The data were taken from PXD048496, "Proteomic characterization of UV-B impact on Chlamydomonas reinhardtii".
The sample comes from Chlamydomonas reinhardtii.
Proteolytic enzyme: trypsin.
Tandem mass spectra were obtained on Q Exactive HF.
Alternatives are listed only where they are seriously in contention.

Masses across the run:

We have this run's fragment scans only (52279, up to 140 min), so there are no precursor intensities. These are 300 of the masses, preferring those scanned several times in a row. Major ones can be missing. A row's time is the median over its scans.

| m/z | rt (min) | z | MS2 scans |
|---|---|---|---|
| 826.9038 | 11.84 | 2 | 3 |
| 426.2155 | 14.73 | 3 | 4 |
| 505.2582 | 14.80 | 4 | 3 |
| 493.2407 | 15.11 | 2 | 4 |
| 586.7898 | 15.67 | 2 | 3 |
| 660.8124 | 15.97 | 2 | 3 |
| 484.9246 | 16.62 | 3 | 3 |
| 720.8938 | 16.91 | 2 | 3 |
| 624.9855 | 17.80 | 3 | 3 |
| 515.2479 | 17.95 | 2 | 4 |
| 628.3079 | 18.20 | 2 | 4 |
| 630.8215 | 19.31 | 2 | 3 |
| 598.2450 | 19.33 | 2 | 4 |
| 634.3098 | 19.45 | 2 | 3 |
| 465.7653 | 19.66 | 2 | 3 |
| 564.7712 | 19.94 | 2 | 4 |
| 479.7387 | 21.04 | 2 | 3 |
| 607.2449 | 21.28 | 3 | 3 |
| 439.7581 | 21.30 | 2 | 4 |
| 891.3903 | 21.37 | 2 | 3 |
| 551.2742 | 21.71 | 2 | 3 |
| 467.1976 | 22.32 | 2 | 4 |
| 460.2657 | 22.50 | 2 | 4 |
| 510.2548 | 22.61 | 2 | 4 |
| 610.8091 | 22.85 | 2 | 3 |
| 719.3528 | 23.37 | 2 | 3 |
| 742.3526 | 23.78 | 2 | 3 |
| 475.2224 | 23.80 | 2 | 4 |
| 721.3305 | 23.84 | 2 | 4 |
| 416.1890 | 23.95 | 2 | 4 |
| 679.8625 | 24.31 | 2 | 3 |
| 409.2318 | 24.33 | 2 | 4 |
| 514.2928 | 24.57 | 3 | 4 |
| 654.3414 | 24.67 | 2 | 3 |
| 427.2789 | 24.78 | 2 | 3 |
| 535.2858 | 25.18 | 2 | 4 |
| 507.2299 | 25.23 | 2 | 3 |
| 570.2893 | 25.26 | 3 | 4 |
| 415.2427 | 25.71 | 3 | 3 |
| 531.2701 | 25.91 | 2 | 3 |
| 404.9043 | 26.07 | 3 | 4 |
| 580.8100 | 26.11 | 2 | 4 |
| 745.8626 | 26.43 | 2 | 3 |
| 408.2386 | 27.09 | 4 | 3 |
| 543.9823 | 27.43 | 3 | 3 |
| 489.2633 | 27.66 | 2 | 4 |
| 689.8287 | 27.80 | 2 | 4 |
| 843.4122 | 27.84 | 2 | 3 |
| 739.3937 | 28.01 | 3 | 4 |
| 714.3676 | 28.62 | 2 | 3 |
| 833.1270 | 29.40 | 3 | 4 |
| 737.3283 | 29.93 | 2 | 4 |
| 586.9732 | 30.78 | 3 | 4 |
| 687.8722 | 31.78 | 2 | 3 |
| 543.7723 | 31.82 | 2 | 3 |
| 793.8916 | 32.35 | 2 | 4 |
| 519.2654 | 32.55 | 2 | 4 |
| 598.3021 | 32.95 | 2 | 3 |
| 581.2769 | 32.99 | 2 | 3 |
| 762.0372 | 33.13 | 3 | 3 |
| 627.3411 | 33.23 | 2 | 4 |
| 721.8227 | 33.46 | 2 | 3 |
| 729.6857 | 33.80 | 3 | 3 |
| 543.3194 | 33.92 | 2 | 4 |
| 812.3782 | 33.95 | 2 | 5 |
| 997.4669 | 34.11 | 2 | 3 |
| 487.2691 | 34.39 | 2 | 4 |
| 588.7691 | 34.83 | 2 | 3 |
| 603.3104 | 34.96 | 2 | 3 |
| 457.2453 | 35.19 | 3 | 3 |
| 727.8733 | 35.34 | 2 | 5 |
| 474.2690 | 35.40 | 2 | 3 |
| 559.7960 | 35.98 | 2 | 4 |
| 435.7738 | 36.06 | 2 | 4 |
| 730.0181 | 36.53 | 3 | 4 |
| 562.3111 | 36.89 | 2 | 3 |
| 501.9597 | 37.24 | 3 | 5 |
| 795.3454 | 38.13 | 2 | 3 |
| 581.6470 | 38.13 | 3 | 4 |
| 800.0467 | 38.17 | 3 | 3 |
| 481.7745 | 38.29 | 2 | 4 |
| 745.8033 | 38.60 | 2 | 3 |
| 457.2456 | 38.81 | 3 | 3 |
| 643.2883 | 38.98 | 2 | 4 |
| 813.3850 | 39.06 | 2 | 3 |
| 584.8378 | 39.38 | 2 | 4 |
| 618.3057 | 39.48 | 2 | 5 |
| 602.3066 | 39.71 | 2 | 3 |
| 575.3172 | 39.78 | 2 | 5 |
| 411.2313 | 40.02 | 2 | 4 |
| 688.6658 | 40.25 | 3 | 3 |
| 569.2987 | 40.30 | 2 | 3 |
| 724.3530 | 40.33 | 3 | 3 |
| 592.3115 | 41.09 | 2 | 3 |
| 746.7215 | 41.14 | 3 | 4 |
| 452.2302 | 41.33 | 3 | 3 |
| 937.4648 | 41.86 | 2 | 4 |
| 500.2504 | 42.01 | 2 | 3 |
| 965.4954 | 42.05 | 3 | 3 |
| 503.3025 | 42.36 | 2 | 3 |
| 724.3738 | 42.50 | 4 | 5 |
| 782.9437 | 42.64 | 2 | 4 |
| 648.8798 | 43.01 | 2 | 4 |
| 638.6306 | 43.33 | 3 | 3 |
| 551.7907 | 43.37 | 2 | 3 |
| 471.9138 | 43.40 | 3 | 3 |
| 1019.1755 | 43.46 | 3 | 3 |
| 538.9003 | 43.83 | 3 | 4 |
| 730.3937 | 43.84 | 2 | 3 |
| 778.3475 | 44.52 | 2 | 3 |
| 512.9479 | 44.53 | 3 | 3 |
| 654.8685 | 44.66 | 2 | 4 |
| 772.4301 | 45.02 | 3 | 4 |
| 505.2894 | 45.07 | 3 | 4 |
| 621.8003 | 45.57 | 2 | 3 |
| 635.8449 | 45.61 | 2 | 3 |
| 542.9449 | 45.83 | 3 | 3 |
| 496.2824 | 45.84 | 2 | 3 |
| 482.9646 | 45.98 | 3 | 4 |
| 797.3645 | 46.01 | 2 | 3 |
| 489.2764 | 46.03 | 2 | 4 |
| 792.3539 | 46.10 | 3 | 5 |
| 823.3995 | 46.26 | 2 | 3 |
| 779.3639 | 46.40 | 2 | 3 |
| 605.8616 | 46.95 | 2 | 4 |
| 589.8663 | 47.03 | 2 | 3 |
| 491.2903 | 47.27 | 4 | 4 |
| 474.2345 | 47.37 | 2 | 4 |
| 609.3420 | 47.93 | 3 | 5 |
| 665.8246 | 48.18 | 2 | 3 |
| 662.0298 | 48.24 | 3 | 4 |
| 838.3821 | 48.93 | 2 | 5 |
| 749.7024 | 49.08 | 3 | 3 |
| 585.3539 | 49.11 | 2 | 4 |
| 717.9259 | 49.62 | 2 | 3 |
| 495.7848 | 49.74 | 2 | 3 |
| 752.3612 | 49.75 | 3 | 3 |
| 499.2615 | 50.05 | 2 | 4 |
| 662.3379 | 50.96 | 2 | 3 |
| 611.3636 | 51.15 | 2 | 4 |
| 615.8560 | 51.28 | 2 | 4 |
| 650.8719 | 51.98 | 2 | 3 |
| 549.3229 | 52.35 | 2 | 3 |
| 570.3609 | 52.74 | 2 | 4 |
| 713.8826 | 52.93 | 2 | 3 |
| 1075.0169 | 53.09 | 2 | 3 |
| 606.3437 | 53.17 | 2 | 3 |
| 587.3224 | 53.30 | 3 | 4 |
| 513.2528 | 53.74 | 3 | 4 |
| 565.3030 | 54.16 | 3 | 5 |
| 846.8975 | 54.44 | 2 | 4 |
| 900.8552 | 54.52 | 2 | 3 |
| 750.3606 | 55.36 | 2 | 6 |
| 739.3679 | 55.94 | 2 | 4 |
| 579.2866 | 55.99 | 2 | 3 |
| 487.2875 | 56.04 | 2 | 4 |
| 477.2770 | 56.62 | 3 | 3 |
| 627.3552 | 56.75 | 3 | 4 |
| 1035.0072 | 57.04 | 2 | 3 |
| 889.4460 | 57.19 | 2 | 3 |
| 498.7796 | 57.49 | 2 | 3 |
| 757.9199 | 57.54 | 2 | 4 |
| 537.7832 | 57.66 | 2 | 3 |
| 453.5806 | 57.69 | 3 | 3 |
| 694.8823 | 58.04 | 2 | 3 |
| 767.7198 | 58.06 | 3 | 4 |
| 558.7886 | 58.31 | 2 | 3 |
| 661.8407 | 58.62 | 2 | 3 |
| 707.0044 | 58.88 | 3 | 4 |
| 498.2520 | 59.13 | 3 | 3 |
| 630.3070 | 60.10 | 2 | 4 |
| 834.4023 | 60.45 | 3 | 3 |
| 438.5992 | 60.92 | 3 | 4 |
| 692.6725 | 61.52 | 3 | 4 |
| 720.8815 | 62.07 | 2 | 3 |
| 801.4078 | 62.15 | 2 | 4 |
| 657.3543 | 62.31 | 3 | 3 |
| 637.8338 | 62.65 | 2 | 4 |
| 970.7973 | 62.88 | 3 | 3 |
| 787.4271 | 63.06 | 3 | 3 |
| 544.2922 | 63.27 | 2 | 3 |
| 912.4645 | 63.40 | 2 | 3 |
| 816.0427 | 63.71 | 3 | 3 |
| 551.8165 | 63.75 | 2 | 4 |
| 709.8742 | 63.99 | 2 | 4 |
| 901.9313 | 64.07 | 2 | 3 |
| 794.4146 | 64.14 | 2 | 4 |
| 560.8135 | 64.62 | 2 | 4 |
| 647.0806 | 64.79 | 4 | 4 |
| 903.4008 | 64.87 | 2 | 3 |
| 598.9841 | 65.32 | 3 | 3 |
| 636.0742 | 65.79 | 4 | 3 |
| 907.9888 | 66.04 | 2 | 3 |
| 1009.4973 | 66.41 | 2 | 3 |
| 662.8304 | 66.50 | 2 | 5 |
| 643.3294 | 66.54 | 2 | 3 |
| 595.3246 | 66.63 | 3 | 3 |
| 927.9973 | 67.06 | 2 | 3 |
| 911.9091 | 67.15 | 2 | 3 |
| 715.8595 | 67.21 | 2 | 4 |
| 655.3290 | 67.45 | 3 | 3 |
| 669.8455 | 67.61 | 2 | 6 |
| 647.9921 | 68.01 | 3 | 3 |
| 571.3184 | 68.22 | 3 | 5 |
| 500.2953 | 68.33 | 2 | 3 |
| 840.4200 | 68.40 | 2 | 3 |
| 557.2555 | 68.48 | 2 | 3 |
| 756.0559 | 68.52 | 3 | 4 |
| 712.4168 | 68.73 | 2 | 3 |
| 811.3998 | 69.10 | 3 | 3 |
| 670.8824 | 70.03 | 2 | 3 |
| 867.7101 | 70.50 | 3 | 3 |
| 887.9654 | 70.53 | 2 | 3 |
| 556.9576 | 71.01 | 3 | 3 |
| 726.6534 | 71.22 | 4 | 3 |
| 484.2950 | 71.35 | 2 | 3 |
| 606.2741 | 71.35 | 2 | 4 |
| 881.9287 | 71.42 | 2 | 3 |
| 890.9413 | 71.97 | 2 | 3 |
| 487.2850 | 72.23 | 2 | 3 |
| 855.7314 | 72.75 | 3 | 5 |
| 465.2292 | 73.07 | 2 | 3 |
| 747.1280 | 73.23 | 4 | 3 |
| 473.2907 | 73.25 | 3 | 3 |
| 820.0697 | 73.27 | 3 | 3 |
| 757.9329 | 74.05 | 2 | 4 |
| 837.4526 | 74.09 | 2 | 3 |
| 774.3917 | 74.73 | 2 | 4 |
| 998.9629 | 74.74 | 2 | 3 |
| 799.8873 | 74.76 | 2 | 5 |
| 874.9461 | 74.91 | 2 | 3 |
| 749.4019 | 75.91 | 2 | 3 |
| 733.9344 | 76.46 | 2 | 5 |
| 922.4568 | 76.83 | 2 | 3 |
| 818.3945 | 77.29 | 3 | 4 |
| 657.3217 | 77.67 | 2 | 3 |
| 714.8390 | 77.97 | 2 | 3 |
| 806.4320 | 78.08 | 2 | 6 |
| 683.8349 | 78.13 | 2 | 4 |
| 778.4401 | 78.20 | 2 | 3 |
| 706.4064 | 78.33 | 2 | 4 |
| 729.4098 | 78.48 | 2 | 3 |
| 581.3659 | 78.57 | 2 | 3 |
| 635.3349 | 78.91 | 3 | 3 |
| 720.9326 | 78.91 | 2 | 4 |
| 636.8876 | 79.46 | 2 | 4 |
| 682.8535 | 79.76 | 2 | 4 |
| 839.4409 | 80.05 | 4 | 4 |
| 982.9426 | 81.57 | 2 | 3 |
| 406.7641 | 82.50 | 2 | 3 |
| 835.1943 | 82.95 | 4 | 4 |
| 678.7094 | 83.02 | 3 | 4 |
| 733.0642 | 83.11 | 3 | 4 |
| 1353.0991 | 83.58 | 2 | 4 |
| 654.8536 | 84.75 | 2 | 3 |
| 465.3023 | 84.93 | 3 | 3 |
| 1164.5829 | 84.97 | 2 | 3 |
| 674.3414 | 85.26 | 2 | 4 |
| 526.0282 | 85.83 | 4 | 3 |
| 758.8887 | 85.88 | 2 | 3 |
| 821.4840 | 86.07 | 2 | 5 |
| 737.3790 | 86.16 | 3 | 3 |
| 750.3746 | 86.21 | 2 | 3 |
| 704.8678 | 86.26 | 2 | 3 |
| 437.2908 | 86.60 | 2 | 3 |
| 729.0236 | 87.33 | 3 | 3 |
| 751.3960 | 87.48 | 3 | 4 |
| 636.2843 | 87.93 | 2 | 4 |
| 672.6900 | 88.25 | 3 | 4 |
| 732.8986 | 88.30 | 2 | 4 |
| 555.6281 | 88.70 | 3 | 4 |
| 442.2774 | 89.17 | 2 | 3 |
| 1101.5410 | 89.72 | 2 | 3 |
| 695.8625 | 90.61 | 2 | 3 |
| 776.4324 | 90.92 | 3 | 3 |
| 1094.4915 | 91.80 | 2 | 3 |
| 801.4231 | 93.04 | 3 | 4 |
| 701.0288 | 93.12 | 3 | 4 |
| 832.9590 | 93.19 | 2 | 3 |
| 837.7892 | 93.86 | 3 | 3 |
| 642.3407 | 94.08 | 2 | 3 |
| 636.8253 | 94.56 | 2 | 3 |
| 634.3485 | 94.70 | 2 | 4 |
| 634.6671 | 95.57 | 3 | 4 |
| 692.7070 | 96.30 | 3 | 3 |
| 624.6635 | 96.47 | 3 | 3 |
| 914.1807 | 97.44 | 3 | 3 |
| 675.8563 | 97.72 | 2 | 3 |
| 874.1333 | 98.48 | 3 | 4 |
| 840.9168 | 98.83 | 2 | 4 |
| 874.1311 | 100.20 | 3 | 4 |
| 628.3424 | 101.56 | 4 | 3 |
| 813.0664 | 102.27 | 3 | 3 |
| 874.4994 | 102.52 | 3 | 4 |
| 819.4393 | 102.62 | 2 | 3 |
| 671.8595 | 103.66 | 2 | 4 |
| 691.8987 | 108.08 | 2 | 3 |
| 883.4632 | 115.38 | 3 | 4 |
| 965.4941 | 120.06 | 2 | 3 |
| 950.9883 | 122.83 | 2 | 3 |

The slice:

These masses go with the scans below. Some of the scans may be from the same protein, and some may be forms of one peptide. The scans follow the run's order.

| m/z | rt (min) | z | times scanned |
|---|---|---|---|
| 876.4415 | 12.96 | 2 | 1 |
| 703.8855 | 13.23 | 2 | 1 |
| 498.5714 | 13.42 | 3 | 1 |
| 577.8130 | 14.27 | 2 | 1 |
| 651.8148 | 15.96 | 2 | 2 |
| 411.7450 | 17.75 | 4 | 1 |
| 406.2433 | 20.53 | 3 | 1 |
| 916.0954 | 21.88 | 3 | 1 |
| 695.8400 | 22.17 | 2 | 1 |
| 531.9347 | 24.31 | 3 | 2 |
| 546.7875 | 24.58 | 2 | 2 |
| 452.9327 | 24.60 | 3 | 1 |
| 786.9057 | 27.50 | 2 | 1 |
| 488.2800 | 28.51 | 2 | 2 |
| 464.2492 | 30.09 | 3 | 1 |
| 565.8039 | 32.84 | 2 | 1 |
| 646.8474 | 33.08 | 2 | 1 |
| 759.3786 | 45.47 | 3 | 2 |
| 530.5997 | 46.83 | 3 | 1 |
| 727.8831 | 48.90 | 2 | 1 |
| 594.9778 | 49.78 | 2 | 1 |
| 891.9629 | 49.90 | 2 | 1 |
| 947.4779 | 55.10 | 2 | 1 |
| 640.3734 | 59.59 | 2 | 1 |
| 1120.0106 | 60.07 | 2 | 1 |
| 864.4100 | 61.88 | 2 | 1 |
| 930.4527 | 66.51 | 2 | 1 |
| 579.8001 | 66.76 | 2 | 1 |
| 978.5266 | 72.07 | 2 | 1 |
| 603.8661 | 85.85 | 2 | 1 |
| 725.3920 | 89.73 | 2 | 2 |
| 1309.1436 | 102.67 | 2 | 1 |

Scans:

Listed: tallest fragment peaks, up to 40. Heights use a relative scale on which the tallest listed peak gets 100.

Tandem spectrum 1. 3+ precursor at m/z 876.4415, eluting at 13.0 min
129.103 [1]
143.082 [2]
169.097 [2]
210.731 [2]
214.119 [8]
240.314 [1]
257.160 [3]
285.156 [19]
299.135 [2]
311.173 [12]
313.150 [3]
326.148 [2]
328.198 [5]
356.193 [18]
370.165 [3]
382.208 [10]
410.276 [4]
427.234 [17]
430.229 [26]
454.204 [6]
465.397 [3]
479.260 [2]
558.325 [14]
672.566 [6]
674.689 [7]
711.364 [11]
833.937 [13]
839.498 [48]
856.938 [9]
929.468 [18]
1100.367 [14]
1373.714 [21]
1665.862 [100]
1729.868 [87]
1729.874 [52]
Peaks accounted for: 1729.874 y18; 839.498 y8; 430.229 y4; 1373.714 y14; 285.156 b4; 929.468 y20^2; 356.193 b5; 427.234 b6; 558.325 y5; 856.938 y18-17^2; 214.119 b3; 328.198 a5; 410.276 int. PALK; 257.160 a4; 313.150 int. GAPS; 169.097 int. AP; 143.082 b2; 129.103 y1-18
Putative peptide: AAAAAAAGGSAGAPSATGTSAAM[+15.9949]PALKPGEK
P(correct): 90%
Lower-ranked matches: none
Source protein: Methionine aminopeptidase 2 (CHLRE_16g652100v5, A8J9E6)

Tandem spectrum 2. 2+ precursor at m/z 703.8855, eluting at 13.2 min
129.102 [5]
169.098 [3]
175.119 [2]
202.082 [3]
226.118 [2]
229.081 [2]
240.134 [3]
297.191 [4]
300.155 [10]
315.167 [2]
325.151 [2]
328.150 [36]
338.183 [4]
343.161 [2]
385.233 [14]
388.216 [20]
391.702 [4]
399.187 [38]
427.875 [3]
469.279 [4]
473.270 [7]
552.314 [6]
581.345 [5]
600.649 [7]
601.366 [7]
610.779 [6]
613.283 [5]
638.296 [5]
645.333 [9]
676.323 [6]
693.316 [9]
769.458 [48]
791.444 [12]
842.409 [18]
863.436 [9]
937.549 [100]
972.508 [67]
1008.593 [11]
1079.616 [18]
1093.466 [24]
Peaks accounted for: 937.549 y10; 769.458 y8; 399.187 b4; 328.150 b3; 1079.616 y12; 385.233 y8^2; 1008.593 y11; 300.155 a3; 473.270 y5; 601.366 y6; 552.314 int. PAPAKS; 129.102 y1-18; 581.345 y13-17^2; 469.279 y10^2; 297.191 int. PAK; 240.134 int. AAP; 169.098 int. AP; 229.081 b2
Putative peptide: [+42.0106]-ADVAAPAPAKSPAAK
P(correct): 99%
Lower-ranked matches: none
Source protein: Histone H1 (ch1, Q39576)

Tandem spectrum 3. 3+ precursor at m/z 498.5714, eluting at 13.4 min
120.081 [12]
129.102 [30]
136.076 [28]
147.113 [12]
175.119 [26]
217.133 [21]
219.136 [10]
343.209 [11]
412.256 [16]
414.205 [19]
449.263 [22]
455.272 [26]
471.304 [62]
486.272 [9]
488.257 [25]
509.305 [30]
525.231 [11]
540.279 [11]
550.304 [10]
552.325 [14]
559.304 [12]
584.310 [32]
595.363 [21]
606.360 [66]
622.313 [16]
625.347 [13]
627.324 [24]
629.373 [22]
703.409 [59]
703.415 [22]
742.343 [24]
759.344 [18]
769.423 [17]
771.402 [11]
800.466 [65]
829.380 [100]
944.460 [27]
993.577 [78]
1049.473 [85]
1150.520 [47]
Peaks accounted for: 829.380 y8; 1049.473 y10; 1150.520 y11; 129.102 y1-18; 136.076 imm Y; 742.343 y7; 627.324 y6; 120.081 imm F; 147.113 y1; 525.231 y10^2; 540.279 y5
Putative peptide: VPFTGYSDSHQAGK
P(correct): 99%
Lower-ranked matches: none
Source protein: DNA-directed RNA polymerase subunit beta'' (rpoC2, Q7PCJ6)

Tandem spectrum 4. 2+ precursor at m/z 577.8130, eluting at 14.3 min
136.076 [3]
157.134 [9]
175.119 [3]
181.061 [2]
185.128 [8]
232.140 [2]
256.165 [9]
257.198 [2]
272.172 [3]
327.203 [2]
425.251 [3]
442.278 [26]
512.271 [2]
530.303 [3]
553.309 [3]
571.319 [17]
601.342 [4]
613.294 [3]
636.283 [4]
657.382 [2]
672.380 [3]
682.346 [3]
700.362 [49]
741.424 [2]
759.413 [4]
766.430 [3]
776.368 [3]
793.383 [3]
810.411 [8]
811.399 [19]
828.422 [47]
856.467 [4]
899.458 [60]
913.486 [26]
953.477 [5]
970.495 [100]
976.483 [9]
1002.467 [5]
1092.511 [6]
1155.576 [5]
Peaks accounted for: 970.495 y9; 899.458 y8; 700.362 y6; 828.422 y7; 442.278 y4; 811.399 y7-17; 571.319 y5; 157.134 a2; 256.165 b3; 185.128 b2; 953.477 y9-17; 425.251 y4-17; 175.119 y1; 553.309 y5-18; 682.346 y6-18; 232.140 y2; 327.203 b4
Putative peptide: AIAAQEEPLGR
P(correct): 99%
Lower-ranked matches: none
Source protein: glutamate-5-semialdehyde dehydrogenase (CHLRE_03g146527v5, A0A2K3DVH9)

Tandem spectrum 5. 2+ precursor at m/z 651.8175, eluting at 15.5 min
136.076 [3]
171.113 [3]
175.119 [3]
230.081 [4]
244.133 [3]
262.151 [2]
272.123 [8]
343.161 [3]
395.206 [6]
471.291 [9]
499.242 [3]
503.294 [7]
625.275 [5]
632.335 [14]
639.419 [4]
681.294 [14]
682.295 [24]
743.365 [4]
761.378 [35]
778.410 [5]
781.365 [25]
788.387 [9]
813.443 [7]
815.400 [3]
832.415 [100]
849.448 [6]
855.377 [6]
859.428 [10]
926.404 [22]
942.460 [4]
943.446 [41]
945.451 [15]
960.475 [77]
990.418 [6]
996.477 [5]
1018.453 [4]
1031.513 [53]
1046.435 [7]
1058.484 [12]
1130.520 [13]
Peaks accounted for: 832.415 y7; 960.475 y8; 1031.513 y9; 943.446 y8-17; 761.378 y6; 632.335 y5; 272.123 b3; 503.294 y4; 942.460 y8-18; 743.365 y6-18; 175.119 y1; 171.113 int. VA; 343.161 b4; 262.151 y2
Putative peptide: GDVAQAEEQLSR
P(correct): 99%
Lower-ranked matches: none
Source protein: PTC1m (PTC1p, A8HYL9)

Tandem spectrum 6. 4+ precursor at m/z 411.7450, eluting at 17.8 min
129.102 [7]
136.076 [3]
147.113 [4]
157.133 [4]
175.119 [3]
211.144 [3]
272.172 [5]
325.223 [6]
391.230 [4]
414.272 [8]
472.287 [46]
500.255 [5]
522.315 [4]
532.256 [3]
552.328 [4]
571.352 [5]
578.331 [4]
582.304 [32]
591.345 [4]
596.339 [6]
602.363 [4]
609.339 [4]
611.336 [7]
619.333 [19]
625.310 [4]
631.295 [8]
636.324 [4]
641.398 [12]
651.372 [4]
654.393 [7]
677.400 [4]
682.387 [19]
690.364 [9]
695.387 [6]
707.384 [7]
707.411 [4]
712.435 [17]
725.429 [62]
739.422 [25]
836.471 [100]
Peaks accounted for: 836.471 y7; 739.422 y6; 619.333 int. PHRVE; 690.364 int. PHRVEA; 129.102 y1-18; 602.363 y5; 609.339 y12-18^2; 677.400 b8-18; 591.345 b12-17^2; 147.113 y1
Putative peptide: VPLVGAGTIPHRVEAK
P(correct): 90%
Lower-ranked matches: none
Source protein: Uncharacterized protein (CHLRE_16g659950v5, A8J8M5)

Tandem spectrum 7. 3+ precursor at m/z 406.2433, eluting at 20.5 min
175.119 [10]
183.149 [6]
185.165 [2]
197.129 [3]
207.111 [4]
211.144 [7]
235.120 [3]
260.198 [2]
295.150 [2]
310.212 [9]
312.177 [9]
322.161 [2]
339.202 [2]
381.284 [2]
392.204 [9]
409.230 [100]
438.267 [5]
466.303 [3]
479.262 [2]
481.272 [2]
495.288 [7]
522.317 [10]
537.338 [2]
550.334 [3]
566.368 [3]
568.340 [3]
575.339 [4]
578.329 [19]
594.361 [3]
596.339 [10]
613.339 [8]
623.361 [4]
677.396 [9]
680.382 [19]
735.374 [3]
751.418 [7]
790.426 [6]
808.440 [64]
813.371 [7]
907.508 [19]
Against scan 6, the neutral mass is about 427.24 Da lighter. Shifted by that mass: that scan's y5 to 175.119 (y1 here), y6 to 312.177 (y2 here), y7 to 409.230 (y3 here).
Peaks accounted for: 409.230 y3; 808.440 y8; 907.508 y9; 680.382 y6; 522.317 y4; 175.119 y1; 312.177 y2; 392.204 y3-17; 310.212 b3; 677.396 b8-18; 211.144 int. PL; 495.288 int. PLVGAG; 751.418 y7; 183.149 int. PL-28; 790.426 y8-18; 438.267 int. PLVGA; 623.361 y5; 197.129 b2; 235.120 int. PH; 594.361 b7; 466.303 b5; 566.368 a7; 295.150 y2-17; 537.338 b6
Putative peptide: VPLVGAGTIPHR
P(correct): 99%
Lower-ranked matches: none
Source protein: Uncharacterized protein (CHLRE_16g659950v5, A8J8M5)

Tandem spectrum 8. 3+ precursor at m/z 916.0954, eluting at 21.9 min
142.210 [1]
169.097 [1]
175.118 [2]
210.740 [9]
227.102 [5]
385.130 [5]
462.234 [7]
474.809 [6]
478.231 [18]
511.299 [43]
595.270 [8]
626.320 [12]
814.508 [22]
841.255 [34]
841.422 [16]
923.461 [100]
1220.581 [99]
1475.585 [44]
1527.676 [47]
Peaks accounted for: 923.461 y9; 1220.581 y12; 511.299 y5; 626.320 y6; 595.270 int. PEAPAE; 462.234 y9^2; 227.102 int. EP; 175.118 y1; 169.097 int. PA
Putative peptide: KTDEPAPEIAESEEPEAPAEDPAAPR
P(correct): 60%
Lower-ranked matches: none
Source protein: Uncharacterized protein (CHLRE_12g497350v5, A0A2K3D3G3), if the peptide is right

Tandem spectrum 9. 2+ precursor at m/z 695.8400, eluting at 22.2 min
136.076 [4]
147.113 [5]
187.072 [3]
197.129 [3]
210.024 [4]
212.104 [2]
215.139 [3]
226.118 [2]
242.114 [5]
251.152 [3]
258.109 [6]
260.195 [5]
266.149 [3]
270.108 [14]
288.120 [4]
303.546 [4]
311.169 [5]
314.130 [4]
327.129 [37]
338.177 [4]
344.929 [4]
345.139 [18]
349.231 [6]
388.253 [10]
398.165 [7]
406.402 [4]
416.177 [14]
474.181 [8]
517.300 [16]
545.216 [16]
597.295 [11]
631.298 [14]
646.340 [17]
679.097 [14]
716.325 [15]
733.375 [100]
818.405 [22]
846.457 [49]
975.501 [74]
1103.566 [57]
Peaks accounted for: 733.375 y6; 975.501 y8; 1103.566 y10; 846.457 y7; 327.129 b4-18; 345.139 b4; 646.340 y5; 517.300 y4; 545.216 b6; 416.177 b5; 270.108 b3-18; 388.253 y3; 474.181 int. SEEQ; 398.165 b5-18; 258.109 int. EQ; 260.195 y2; 147.113 y1; 288.120 b3; 187.072 b2
Putative peptide: [+27.9949]-SATGAELSEEQIK
P(correct): 90%
Lower-ranked matches: none
Source protein: Uncharacterized protein (CHLRE_16g659950v5, A8J8M5)

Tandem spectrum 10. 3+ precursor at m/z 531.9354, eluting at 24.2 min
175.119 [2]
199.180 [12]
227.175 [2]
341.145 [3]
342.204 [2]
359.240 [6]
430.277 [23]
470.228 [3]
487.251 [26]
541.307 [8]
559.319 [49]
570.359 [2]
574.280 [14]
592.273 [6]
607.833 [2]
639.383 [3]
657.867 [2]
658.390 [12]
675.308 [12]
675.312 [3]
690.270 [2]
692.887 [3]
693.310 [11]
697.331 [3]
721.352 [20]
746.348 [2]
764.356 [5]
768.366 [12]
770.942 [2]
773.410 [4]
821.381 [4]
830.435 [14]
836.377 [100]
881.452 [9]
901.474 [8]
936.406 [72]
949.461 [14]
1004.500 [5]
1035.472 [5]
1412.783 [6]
Peaks accounted for: 936.406 b9; 559.319 y5; 430.277 y4; 830.435 y8; 675.308 b6-18; 658.390 y6; 901.474 y9; 541.307 y5-18; 359.240 y3; 592.273 b5; 764.356 b7; 1035.472 b10; 773.410 y7; 821.381 b8; 470.228 y13^3; 175.119 y1; 746.348 b7-18
Putative peptide: KGNEYTAGDVEAALR
P(correct): 99%
Lower-ranked matches: none
Source protein: Uncharacterized protein (CHLRE_16g659950v5, A8J8M5)

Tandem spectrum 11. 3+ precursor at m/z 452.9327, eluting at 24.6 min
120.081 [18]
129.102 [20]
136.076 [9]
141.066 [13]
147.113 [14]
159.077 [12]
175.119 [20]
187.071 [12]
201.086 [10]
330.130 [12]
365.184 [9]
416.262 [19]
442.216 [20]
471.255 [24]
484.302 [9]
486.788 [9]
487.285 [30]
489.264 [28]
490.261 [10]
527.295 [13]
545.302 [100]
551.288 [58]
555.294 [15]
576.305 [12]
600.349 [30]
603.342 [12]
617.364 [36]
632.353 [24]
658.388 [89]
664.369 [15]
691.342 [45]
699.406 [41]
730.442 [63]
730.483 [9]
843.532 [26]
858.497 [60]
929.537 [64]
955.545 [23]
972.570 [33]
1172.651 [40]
Peaks accounted for: 545.302 y4; 658.388 y5; 929.537 y8; 858.497 y7; 699.406 b7; 1172.651 y10; 175.119 y1; 416.262 y3; 527.295 y4-18
Putative peptide: IADKATVLEQLR
P(correct): 99%
Lower-ranked matches: none
Source protein: Uncharacterized protein (CHLRE_12g497350v5, A0A2K3D3G3)
Further peaks fit a co-eluting peptide: ADAEELLKENVK [z=3] - 147.113 y1; 187.071 b2; 489.264 y4; 617.364 y5; 730.442 y6; 843.532 y7; 972.570 y8

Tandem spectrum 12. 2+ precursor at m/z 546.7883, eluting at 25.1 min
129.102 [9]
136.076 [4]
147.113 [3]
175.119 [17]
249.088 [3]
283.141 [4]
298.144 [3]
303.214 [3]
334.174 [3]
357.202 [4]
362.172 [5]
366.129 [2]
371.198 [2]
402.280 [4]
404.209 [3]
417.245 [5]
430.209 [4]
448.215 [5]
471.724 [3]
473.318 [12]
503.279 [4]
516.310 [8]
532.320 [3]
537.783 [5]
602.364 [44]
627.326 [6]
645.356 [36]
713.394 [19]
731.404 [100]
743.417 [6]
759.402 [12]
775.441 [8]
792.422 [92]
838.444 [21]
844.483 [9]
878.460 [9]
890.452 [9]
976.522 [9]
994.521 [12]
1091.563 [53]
Peaks accounted for: 731.404 y6; 602.364 y5; 713.394 y6-18; 175.119 y1; 473.318 y4; 537.783 prec-18^2; 362.172 b3; 357.202 y6-18^2; 303.214 y2
Putative peptide: TLM[+15.9949]EELGKR
P(correct): 98%
Lower-ranked matches: none
Source protein: Glycosyl transferase CAP10 domain-containing protein (CHLRE_11g467670v5, A0A2K3D7M4)

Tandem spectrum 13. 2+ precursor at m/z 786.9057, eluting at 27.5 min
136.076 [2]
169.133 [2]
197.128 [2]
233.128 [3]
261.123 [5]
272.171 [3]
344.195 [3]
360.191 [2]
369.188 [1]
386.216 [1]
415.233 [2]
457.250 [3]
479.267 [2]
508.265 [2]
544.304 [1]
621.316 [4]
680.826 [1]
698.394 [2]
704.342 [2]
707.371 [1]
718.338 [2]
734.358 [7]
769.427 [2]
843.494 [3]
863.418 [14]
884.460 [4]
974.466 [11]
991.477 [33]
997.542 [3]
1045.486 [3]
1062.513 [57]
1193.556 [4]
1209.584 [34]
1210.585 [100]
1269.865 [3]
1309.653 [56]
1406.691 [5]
Peaks accounted for: 1309.653 b13-18; 884.460 y9; 997.542 y10; 769.427 y8; 698.394 y7
Putative peptide: IIDSM[+15.9949]IDAGLQPGAR
P(correct): 90%
Lower-ranked matches: none
Source protein: Uncharacterized protein (CHLRE_12g497350v5, A0A2K3D3G3)

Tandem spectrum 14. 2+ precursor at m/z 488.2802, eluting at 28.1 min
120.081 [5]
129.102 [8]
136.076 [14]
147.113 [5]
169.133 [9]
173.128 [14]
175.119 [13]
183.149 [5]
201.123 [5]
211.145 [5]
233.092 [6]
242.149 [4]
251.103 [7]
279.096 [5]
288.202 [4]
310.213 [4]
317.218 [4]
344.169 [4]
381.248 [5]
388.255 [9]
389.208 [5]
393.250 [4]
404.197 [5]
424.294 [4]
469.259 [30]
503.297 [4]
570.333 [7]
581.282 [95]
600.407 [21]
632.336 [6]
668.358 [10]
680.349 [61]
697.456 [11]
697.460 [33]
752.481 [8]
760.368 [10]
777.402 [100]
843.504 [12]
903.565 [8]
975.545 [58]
Peaks accounted for: 975.545 prec; 697.460 y7; 600.407 y6; 136.076 imm Y; 388.255 y4; 129.102 y1-18; 251.103 a2; 147.113 y1; 279.096 b2; 317.218 y3
Putative peptide: YDPLVAAVK
P(correct): 99%
Lower-ranked matches: none
Source protein: Methionine aminopeptidase 2 (CHLRE_16g652100v5, A8J9E6)

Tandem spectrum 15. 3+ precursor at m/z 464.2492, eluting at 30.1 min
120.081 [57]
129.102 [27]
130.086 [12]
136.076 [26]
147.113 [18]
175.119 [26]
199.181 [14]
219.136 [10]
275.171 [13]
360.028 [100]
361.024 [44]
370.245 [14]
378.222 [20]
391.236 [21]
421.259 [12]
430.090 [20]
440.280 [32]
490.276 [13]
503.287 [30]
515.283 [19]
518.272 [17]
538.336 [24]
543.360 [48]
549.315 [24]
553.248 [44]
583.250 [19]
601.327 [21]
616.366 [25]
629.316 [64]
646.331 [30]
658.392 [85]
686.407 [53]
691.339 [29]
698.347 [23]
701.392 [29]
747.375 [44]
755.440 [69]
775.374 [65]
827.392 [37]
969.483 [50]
Peaks accounted for: 775.374 b6; 120.081 imm F; 747.375 a6; 503.287 y4; 646.331 b5; 129.102 y1-18; 616.366 y5; 147.113 y1; 518.272 b4; 490.276 a4; 275.171 y2; 130.086 y1-17
Putative peptide: FDRVQELLDQK
P(correct): 99%
Lower-ranked matches: none
Source protein: Glycerol-3-phosphate acyltransferase, chloroplastic (CHLRE_02g143000v5, A0A2K3E3Z9)

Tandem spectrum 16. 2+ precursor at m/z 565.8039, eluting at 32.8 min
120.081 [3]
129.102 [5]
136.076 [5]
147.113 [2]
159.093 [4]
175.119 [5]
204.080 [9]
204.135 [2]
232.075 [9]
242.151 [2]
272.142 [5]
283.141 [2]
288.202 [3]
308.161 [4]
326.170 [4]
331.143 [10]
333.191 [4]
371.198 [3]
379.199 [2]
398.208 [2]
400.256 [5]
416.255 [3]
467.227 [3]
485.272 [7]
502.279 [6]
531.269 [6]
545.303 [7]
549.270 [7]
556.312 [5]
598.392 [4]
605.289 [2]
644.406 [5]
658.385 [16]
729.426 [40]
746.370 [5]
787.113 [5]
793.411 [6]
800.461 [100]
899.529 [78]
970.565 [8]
Peaks accounted for: 800.461 y7; 899.529 y8; 729.426 y6; 658.385 y5; 331.143 b3; 232.075 b2; 204.080 a2; 970.565 y9; 545.303 y4; 175.119 y1; 288.202 y2; 242.151 int. QL
Putative peptide: C[+57.0215]AVAALEQLR
P(correct): 99%
Lower-ranked matches: none
Source protein: Uncharacterized protein (CHLRE_16g659950v5, A8J8M5)

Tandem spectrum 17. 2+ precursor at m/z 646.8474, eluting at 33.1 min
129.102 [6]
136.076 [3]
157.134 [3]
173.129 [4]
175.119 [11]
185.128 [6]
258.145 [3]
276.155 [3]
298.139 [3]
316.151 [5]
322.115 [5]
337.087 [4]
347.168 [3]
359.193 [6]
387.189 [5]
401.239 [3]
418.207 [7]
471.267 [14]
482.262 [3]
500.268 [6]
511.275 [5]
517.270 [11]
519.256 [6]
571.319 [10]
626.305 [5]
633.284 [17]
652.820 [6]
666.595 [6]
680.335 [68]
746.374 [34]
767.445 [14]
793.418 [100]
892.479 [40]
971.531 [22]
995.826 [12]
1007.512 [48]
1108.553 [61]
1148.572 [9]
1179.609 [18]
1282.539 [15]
Peaks accounted for: 793.418 y7; 680.335 y6; 1108.553 y10; 1007.512 y9; 892.479 y8; 1179.609 y11; 175.119 y1; 517.270 y5; 418.207 y4; 185.128 b2; 500.268 b5; 387.189 int. ATDV; 316.151 int. TDV; 482.262 b5-18; 298.139 int. TDV-18; 347.168 y3; 157.134 a2; 136.076 imm Y
Putative peptide: LATDVIYVAGDR
P(correct): 99%
Lower-ranked matches: none
Source protein: Glycerol-3-phosphate acyltransferase, chloroplastic (CHLRE_02g143000v5, A0A2K3E3Z9)

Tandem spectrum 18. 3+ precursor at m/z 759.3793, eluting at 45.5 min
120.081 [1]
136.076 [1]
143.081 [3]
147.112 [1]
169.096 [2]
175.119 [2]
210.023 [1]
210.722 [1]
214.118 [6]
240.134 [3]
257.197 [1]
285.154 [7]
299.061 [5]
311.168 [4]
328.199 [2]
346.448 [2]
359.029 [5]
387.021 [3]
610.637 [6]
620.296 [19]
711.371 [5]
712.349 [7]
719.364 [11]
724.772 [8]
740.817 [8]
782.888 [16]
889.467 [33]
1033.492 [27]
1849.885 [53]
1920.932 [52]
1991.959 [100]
Peaks accounted for: 1991.959 y20; 1849.885 y18; 1920.932 y19; 889.467 y9; 620.296 y6; 782.888 y15^2; 719.364 y7; 712.349 b9; 285.154 b4; 214.118 b3; 143.081 b2; 175.119 y1; 120.081 imm F
Putative peptide: AAAAAAAVDRAEGFDGLVSTAGER
P(correct): 90%
Lower-ranked matches: none
Source protein: Uncharacterized protein (CHLRE_04g221550v5, A0A2K3DUD0)

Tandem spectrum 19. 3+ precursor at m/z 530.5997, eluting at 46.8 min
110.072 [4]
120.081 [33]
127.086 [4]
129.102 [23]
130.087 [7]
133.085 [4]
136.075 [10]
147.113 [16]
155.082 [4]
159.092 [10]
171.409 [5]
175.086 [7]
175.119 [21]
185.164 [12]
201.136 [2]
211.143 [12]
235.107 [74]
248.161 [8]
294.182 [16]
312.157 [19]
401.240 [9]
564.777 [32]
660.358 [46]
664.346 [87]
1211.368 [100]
Peaks accounted for: none
Putative peptide: none found

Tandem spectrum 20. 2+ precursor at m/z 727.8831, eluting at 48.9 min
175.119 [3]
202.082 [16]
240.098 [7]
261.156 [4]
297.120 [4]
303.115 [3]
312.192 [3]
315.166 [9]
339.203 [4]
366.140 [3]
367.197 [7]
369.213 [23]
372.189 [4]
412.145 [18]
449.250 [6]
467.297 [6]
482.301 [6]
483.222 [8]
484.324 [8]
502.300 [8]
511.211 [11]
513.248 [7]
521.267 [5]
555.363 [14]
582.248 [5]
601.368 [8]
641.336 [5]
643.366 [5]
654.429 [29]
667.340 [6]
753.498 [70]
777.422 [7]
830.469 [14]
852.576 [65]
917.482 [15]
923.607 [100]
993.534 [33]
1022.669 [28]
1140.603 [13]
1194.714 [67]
Peaks accounted for: 993.534 y8; 202.082 b2; 830.469 y7; 1140.603 y9; 315.166 b3; 502.300 y4; 601.368 y5; 372.189 y3-17; 261.156 y2
Putative peptide: SNLFYTQVLQNK
P(correct): 99%
Lower-ranked matches: none
Source protein: DNA-directed RNA polymerase subunit beta'' (rpoC2, Q7PCJ6)
Further peaks fit a co-eluting peptide: EQGDVAVVVAPVLR [z=2] - 175.119 y1; 484.324 y4; 555.363 y5; 654.429 y6; 753.498 y7; 923.607 y9; 1022.669 y10; 1194.714 y12

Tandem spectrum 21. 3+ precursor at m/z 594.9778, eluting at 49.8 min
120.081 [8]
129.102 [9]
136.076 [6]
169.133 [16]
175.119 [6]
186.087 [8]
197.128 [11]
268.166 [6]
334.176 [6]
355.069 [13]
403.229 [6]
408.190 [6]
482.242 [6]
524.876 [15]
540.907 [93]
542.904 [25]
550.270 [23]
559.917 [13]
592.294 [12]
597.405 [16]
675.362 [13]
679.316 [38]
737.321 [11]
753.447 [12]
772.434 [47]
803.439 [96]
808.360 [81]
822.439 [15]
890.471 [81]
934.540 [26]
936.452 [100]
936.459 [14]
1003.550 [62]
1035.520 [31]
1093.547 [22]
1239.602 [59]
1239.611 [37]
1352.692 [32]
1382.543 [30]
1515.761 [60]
Peaks accounted for: 936.452 y8; 808.360 y7; 1515.761 y13; 679.316 y6; 1239.611 y11; 1352.692 y12; 1035.520 y9; 550.270 y5; 120.081 imm F; 136.076 imm Y; 334.176 int. YIG; 175.119 y1; 268.166 b3
Putative peptide: APVYIGFVKEEGFGNR
P(correct): 99%
Lower-ranked matches: none
Source protein: Uncharacterized protein (CHLRE_03g164000v5, A8IFN3)

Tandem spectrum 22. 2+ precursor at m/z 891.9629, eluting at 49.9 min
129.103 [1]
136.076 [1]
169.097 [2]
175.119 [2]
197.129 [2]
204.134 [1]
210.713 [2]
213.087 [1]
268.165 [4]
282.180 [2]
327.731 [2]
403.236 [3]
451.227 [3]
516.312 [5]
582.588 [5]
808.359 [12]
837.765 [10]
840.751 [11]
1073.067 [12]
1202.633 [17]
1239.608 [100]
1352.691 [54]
Same neutral mass as scan 21, in a different charge state and at about the same time. The peaks in common include scan 21's b3, y1, y7, y11 and y12.
Peaks accounted for: 1239.608 y11; 1352.691 y12; 808.359 y7; 268.165 b3; 169.097 b2; 197.129 int. PV; 175.119 y1; 136.076 imm Y
Putative peptide: APVYIGFVKEEGFGNR
P(correct): 90%
Lower-ranked matches: none
Source protein: Uncharacterized protein (CHLRE_03g164000v5, A8IFN3)

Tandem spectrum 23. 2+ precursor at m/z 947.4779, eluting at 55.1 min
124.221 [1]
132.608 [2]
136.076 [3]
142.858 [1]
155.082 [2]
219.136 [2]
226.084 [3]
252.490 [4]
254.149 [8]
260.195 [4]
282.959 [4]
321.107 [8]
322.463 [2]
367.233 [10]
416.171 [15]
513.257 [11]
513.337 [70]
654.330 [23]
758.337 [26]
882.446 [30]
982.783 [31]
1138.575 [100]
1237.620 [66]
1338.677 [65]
Peaks accounted for: 1138.575 y9; 1237.620 y10; 1338.677 y11; 882.446 y7; 654.330 y5
Putative peptide: EAQNLTVQQVEFFNAR
P(correct): 90%
Lower-ranked matches: none
Source protein: DNA-directed RNA polymerase subunit beta'' (rpoC2, Q7PCJ6)

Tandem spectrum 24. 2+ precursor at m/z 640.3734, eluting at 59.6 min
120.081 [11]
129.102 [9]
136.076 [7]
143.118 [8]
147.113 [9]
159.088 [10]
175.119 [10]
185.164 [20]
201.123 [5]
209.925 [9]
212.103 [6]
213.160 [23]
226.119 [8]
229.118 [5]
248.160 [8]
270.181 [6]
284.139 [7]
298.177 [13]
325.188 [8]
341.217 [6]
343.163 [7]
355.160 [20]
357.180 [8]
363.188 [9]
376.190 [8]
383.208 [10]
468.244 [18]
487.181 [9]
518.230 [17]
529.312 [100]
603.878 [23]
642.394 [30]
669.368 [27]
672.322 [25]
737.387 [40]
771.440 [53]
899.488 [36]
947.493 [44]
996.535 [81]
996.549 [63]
Peaks accounted for: 529.312 y4; 996.549 y8; 771.440 y6; 899.488 y7; 642.394 y5; 213.160 b2; 185.164 a2; 355.160 int. PQE; 468.244 int. PQEL; 383.208 int. PWV; 129.102 y1-18; 147.113 y1; 226.119 int. PQ; 284.139 int. PW
Putative peptide: VLAPQELPWVK
P(correct): 99%
Lower-ranked matches: none
Source protein: Rhodanese domain-containing protein (CHLRE_16g650050v5, A0A2K3CSR9)

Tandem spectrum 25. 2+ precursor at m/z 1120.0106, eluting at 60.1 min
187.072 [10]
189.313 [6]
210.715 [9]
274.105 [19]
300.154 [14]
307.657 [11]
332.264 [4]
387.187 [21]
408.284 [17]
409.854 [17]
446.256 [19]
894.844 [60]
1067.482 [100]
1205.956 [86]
Peaks accounted for: 1067.482 y9; 387.187 b4; 274.105 int. SAD; 300.154 b3; 187.072 b2
Putative peptide: GELSADVLEEEDGEYVDLEK
P(correct): 60%
Lower-ranked matches: none
Source protein: Uncharacterized protein (CHLRE_16g659950v5, A8J8M5), if the peptide is right

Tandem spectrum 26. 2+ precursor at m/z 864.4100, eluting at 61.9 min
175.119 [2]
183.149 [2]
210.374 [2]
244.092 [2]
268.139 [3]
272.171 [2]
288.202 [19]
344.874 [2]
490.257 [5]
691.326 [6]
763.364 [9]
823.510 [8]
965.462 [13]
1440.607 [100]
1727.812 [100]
Peaks accounted for: 1440.607 b12; 1727.812 prec; 288.202 y2; 965.462 b7; 763.364 y7; 490.257 y4; 268.139 b2; 175.119 y1
Putative peptide: [-17.0265]-QRPLWWDSADSDIR
P(correct): 90%
Lower-ranked matches: none
Source protein: Sulfatase N-terminal domain-containing protein (CHLRE_04g226050v5, A0A2K3DUM3)

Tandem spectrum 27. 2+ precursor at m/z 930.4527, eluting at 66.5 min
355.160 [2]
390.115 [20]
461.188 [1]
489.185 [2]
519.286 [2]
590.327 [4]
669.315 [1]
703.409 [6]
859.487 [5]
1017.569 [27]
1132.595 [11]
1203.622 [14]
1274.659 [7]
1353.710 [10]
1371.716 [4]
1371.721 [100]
Peaks accounted for: 1371.721 y15; 1017.569 y11; 390.115 b3; 1203.622 y13; 1132.595 y12; 1353.710 y15-18; 1274.659 y14; 703.409 y7; 859.487 y9; 590.327 y6; 489.185 b4; 519.286 y5; 355.160 int. PAAD; 461.188 a4
Putative peptide: C[+39.9949]VM[+15.9949]VPAADGTGVLAGSSIR
P(correct): 75%
Lower-ranked matches: none
Source protein: Uncharacterized protein (CHLRE_16g659950v5, A8J8M5), if the peptide is right

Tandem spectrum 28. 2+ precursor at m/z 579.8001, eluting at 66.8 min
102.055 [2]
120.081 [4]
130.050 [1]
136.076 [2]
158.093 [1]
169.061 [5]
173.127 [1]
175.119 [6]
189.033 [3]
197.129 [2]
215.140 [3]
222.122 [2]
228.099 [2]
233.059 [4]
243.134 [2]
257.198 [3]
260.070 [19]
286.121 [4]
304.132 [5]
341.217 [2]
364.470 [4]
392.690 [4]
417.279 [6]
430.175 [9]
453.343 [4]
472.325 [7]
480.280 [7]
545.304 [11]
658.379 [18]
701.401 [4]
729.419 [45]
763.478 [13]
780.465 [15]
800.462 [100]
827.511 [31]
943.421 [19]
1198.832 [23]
Relative to scan 16, this peptide measures about 27.99 Da heavier. Shared peaks include that scan's y1, y4, y6 and y7. Shifted by that mass: scan 16's b2 to 260.070.
Peaks accounted for: 800.462 y7; 729.419 y6; 260.070 b2; 545.304 y4; 430.175 b4; 175.119 y1; 215.140 int. LE-28; 189.033 b1; 243.134 int. LE; 102.055 imm E; 158.093 y1-17
Putative peptide: [+27.9949]-C[+57.0215]AVAALEQLR
P(correct): 90%
Lower-ranked matches: none
Source protein: Uncharacterized protein (CHLRE_16g659950v5, A8J8M5)

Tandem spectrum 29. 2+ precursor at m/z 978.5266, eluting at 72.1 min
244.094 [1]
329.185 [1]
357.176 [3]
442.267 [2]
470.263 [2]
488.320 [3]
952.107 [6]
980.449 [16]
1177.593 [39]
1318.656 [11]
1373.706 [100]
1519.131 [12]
Peaks accounted for: 1373.706 y12; 1177.593 y10; 357.176 int. LDAG; 488.320 y4; 470.263 b5; 442.267 a5; 244.094 int. DAG
Putative peptide: LLDAGLPVGPEQYDTLVR
P(correct): 60%
Lower-ranked matches: none
Source protein: Uncharacterized protein (CHLRE_12g497350v5, A0A2K3D3G3), if the peptide is right

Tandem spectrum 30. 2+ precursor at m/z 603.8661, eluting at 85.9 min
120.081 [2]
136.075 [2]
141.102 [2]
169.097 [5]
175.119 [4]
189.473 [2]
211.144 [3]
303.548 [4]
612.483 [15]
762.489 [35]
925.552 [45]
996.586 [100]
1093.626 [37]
Peaks accounted for: 996.586 y8; 925.552 y7; 1093.626 y9; 762.489 y6; 169.097 int. PA; 175.119 y1; 211.144 b2; 141.102 int. PA-28; 136.075 imm Y; 120.081 imm F
Putative peptide: IPAYTLLFIR
P(correct): 99%
Lower-ranked matches: none
Source protein: DNA-directed RNA polymerase subunit beta'' (rpoC2, Q7PCJ6)

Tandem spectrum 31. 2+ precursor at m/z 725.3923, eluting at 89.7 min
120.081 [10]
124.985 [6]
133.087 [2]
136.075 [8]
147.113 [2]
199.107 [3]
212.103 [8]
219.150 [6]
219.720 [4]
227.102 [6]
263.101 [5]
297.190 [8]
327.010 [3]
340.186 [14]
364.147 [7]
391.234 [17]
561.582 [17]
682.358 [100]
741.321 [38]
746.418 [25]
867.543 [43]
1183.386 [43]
Peaks accounted for: 746.418 y6; 391.234 y3; 120.081 imm F; 364.147 b3; 147.113 y1
Putative peptide: TDFVQLLQNPFK
P(correct): 90%
Lower-ranked matches: none
Source protein: DNA-directed RNA polymerase subunit beta'' (rpoC2, Q7PCJ6)

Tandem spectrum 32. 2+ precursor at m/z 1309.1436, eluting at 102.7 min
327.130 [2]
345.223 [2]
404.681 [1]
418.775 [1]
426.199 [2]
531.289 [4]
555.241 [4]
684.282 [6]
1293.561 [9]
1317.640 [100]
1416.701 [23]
Peaks accounted for: 1317.640 y13; 1416.701 y14; 684.282 int. PDNVEE; 531.289 y5; 555.241 int. PDNVE; 426.199 int. PDNV; 327.130 int. PDN; 345.223 y3
Putative peptide: AIPDNVEEVFSVPEFAGLGDADVAR
P(correct): 60%
Lower-ranked matches: none
Source protein: Uncharacterized protein (CHLRE_16g659950v5, A8J8M5), if the peptide is right

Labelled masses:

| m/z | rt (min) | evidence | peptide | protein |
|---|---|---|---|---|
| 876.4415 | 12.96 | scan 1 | AAAAAAAGGSAGAPSATGTSAAM[+15.9949]PALKPGEK | Methionine aminopeptidase 2 (A8J9E6) |
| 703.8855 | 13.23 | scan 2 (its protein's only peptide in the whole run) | [+42.0106]-ADVAAPAPAKSPAAK | ch1 (rests on one peptide) |
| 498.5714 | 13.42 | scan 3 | VPFTGYSDSHQAGK | rpoC2 |
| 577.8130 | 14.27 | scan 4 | AIAAQEEPLGR | glutamate-5-semialdehyde dehydrogenase (A0A2K3DVH9) |
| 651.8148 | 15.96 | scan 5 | GDVAQAEEQLSR | PTC1p |
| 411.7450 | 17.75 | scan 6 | VPLVGAGTIPHRVEAK | Uncharacterized protein (A8J8M5) |
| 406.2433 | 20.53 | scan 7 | VPLVGAGTIPHR | Uncharacterized protein (A8J8M5) |
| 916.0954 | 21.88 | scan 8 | KTDEPAPEIAESEEPEAPAEDPAAPR (uncertain) | Uncharacterized protein (A0A2K3D3G3), if the peptide is right |
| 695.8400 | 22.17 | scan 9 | [+27.9949]-SATGAELSEEQIK | Uncharacterized protein (A8J8M5) |
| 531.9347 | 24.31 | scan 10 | KGNEYTAGDVEAALR | Uncharacterized protein (A8J8M5) |
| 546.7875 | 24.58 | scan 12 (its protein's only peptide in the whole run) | TLM[+15.9949]EELGKR | Glycosyl transferase CAP10 domain-containing protein (A0A2K3D7M4) (rests on one peptide) |
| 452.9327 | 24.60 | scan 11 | IADKATVLEQLR | Uncharacterized protein (A0A2K3D3G3) |
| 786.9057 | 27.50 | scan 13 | IIDSM[+15.9949]IDAGLQPGAR | Uncharacterized protein (A0A2K3D3G3) |
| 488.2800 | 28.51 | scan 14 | YDPLVAAVK | Methionine aminopeptidase 2 (A8J9E6) |
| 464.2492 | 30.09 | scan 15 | FDRVQELLDQK | Glycerol-3-phosphate acyltransferase, chloroplastic (A0A2K3E3Z9) |
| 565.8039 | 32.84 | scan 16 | C[+57.0215]AVAALEQLR | Uncharacterized protein (A8J8M5) |
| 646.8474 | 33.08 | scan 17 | LATDVIYVAGDR | Glycerol-3-phosphate acyltransferase, chloroplastic (A0A2K3E3Z9) |
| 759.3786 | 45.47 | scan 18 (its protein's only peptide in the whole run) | AAAAAAAVDRAEGFDGLVSTAGER | Uncharacterized protein (A0A2K3DUD0) (rests on one peptide) |
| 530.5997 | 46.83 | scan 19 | unassigned | - |
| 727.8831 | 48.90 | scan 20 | SNLFYTQVLQNK | rpoC2 |
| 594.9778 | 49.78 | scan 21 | APVYIGFVKEEGFGNR | Uncharacterized protein (A8IFN3) |
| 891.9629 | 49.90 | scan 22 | APVYIGFVKEEGFGNR | Uncharacterized protein (A8IFN3) |
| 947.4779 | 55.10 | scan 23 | EAQNLTVQQVEFFNAR | rpoC2 |
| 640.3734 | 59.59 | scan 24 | VLAPQELPWVK | Rhodanese domain-containing protein (A0A2K3CSR9) |
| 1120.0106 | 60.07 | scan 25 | GELSADVLEEEDGEYVDLEK (uncertain) | Uncharacterized protein (A8J8M5), if the peptide is right |
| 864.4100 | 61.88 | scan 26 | [-17.0265]-QRPLWWDSADSDIR | Sulfatase N-terminal domain-containing protein (A0A2K3DUM3) |
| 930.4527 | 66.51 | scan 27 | C[+39.9949]VM[+15.9949]VPAADGTGVLAGSSIR (uncertain) | Uncharacterized protein (A8J8M5), if the peptide is right |
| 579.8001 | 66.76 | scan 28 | [+27.9949]-C[+57.0215]AVAALEQLR | Uncharacterized protein (A8J8M5) |
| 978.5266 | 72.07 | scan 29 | LLDAGLPVGPEQYDTLVR (uncertain) | Uncharacterized protein (A0A2K3D3G3), if the peptide is right |
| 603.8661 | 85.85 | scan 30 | IPAYTLLFIR | rpoC2 |
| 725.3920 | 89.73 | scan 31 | TDFVQLLQNPFK | rpoC2 |
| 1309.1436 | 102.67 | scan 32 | AIPDNVEEVFSVPEFAGLGDADVAR (uncertain) | Uncharacterized protein (A8J8M5), if the peptide is right |

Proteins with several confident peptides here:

- Scans 1 and 14: 2 peptides of Methionine aminopeptidase 2 (CHLRE_16g652100v5, A8J9E6). These scans cover residues 116-146 and 305-313 of its 510 residues.
- Scans 3, 20, 23, 30 and 31: 5 peptides of DNA-directed RNA polymerase subunit beta'' (rpoC2, Q7PCJ6). These scans cover residues 529-538, 723-734, 942-957, 969-980 and 1275-1288 of its 3120 residues.
- Scans 6, 7, 9, 10, 16 and 28: 5 peptides of Uncharacterized protein (CHLRE_16g659950v5, A8J8M5). These scans cover residues 74-88, 348-360, 576-591 and 642-651 of its 673 residues. Scans 25, 27 and 32 may belong here too.
- Scans 11 and 13: 2 peptides of Uncharacterized protein (CHLRE_12g497350v5, A0A2K3D3G3). These scans cover residues 149-163 and 1312-1323 of its 1801 residues. Scans 8 and 29 may belong here too.
- Scans 15 and 17: 2 peptides of Glycerol-3-phosphate acyltransferase, chloroplastic (CHLRE_02g143000v5, A0A2K3E3Z9). These scans cover residues 162-172 and 201-212 of its 410 residues.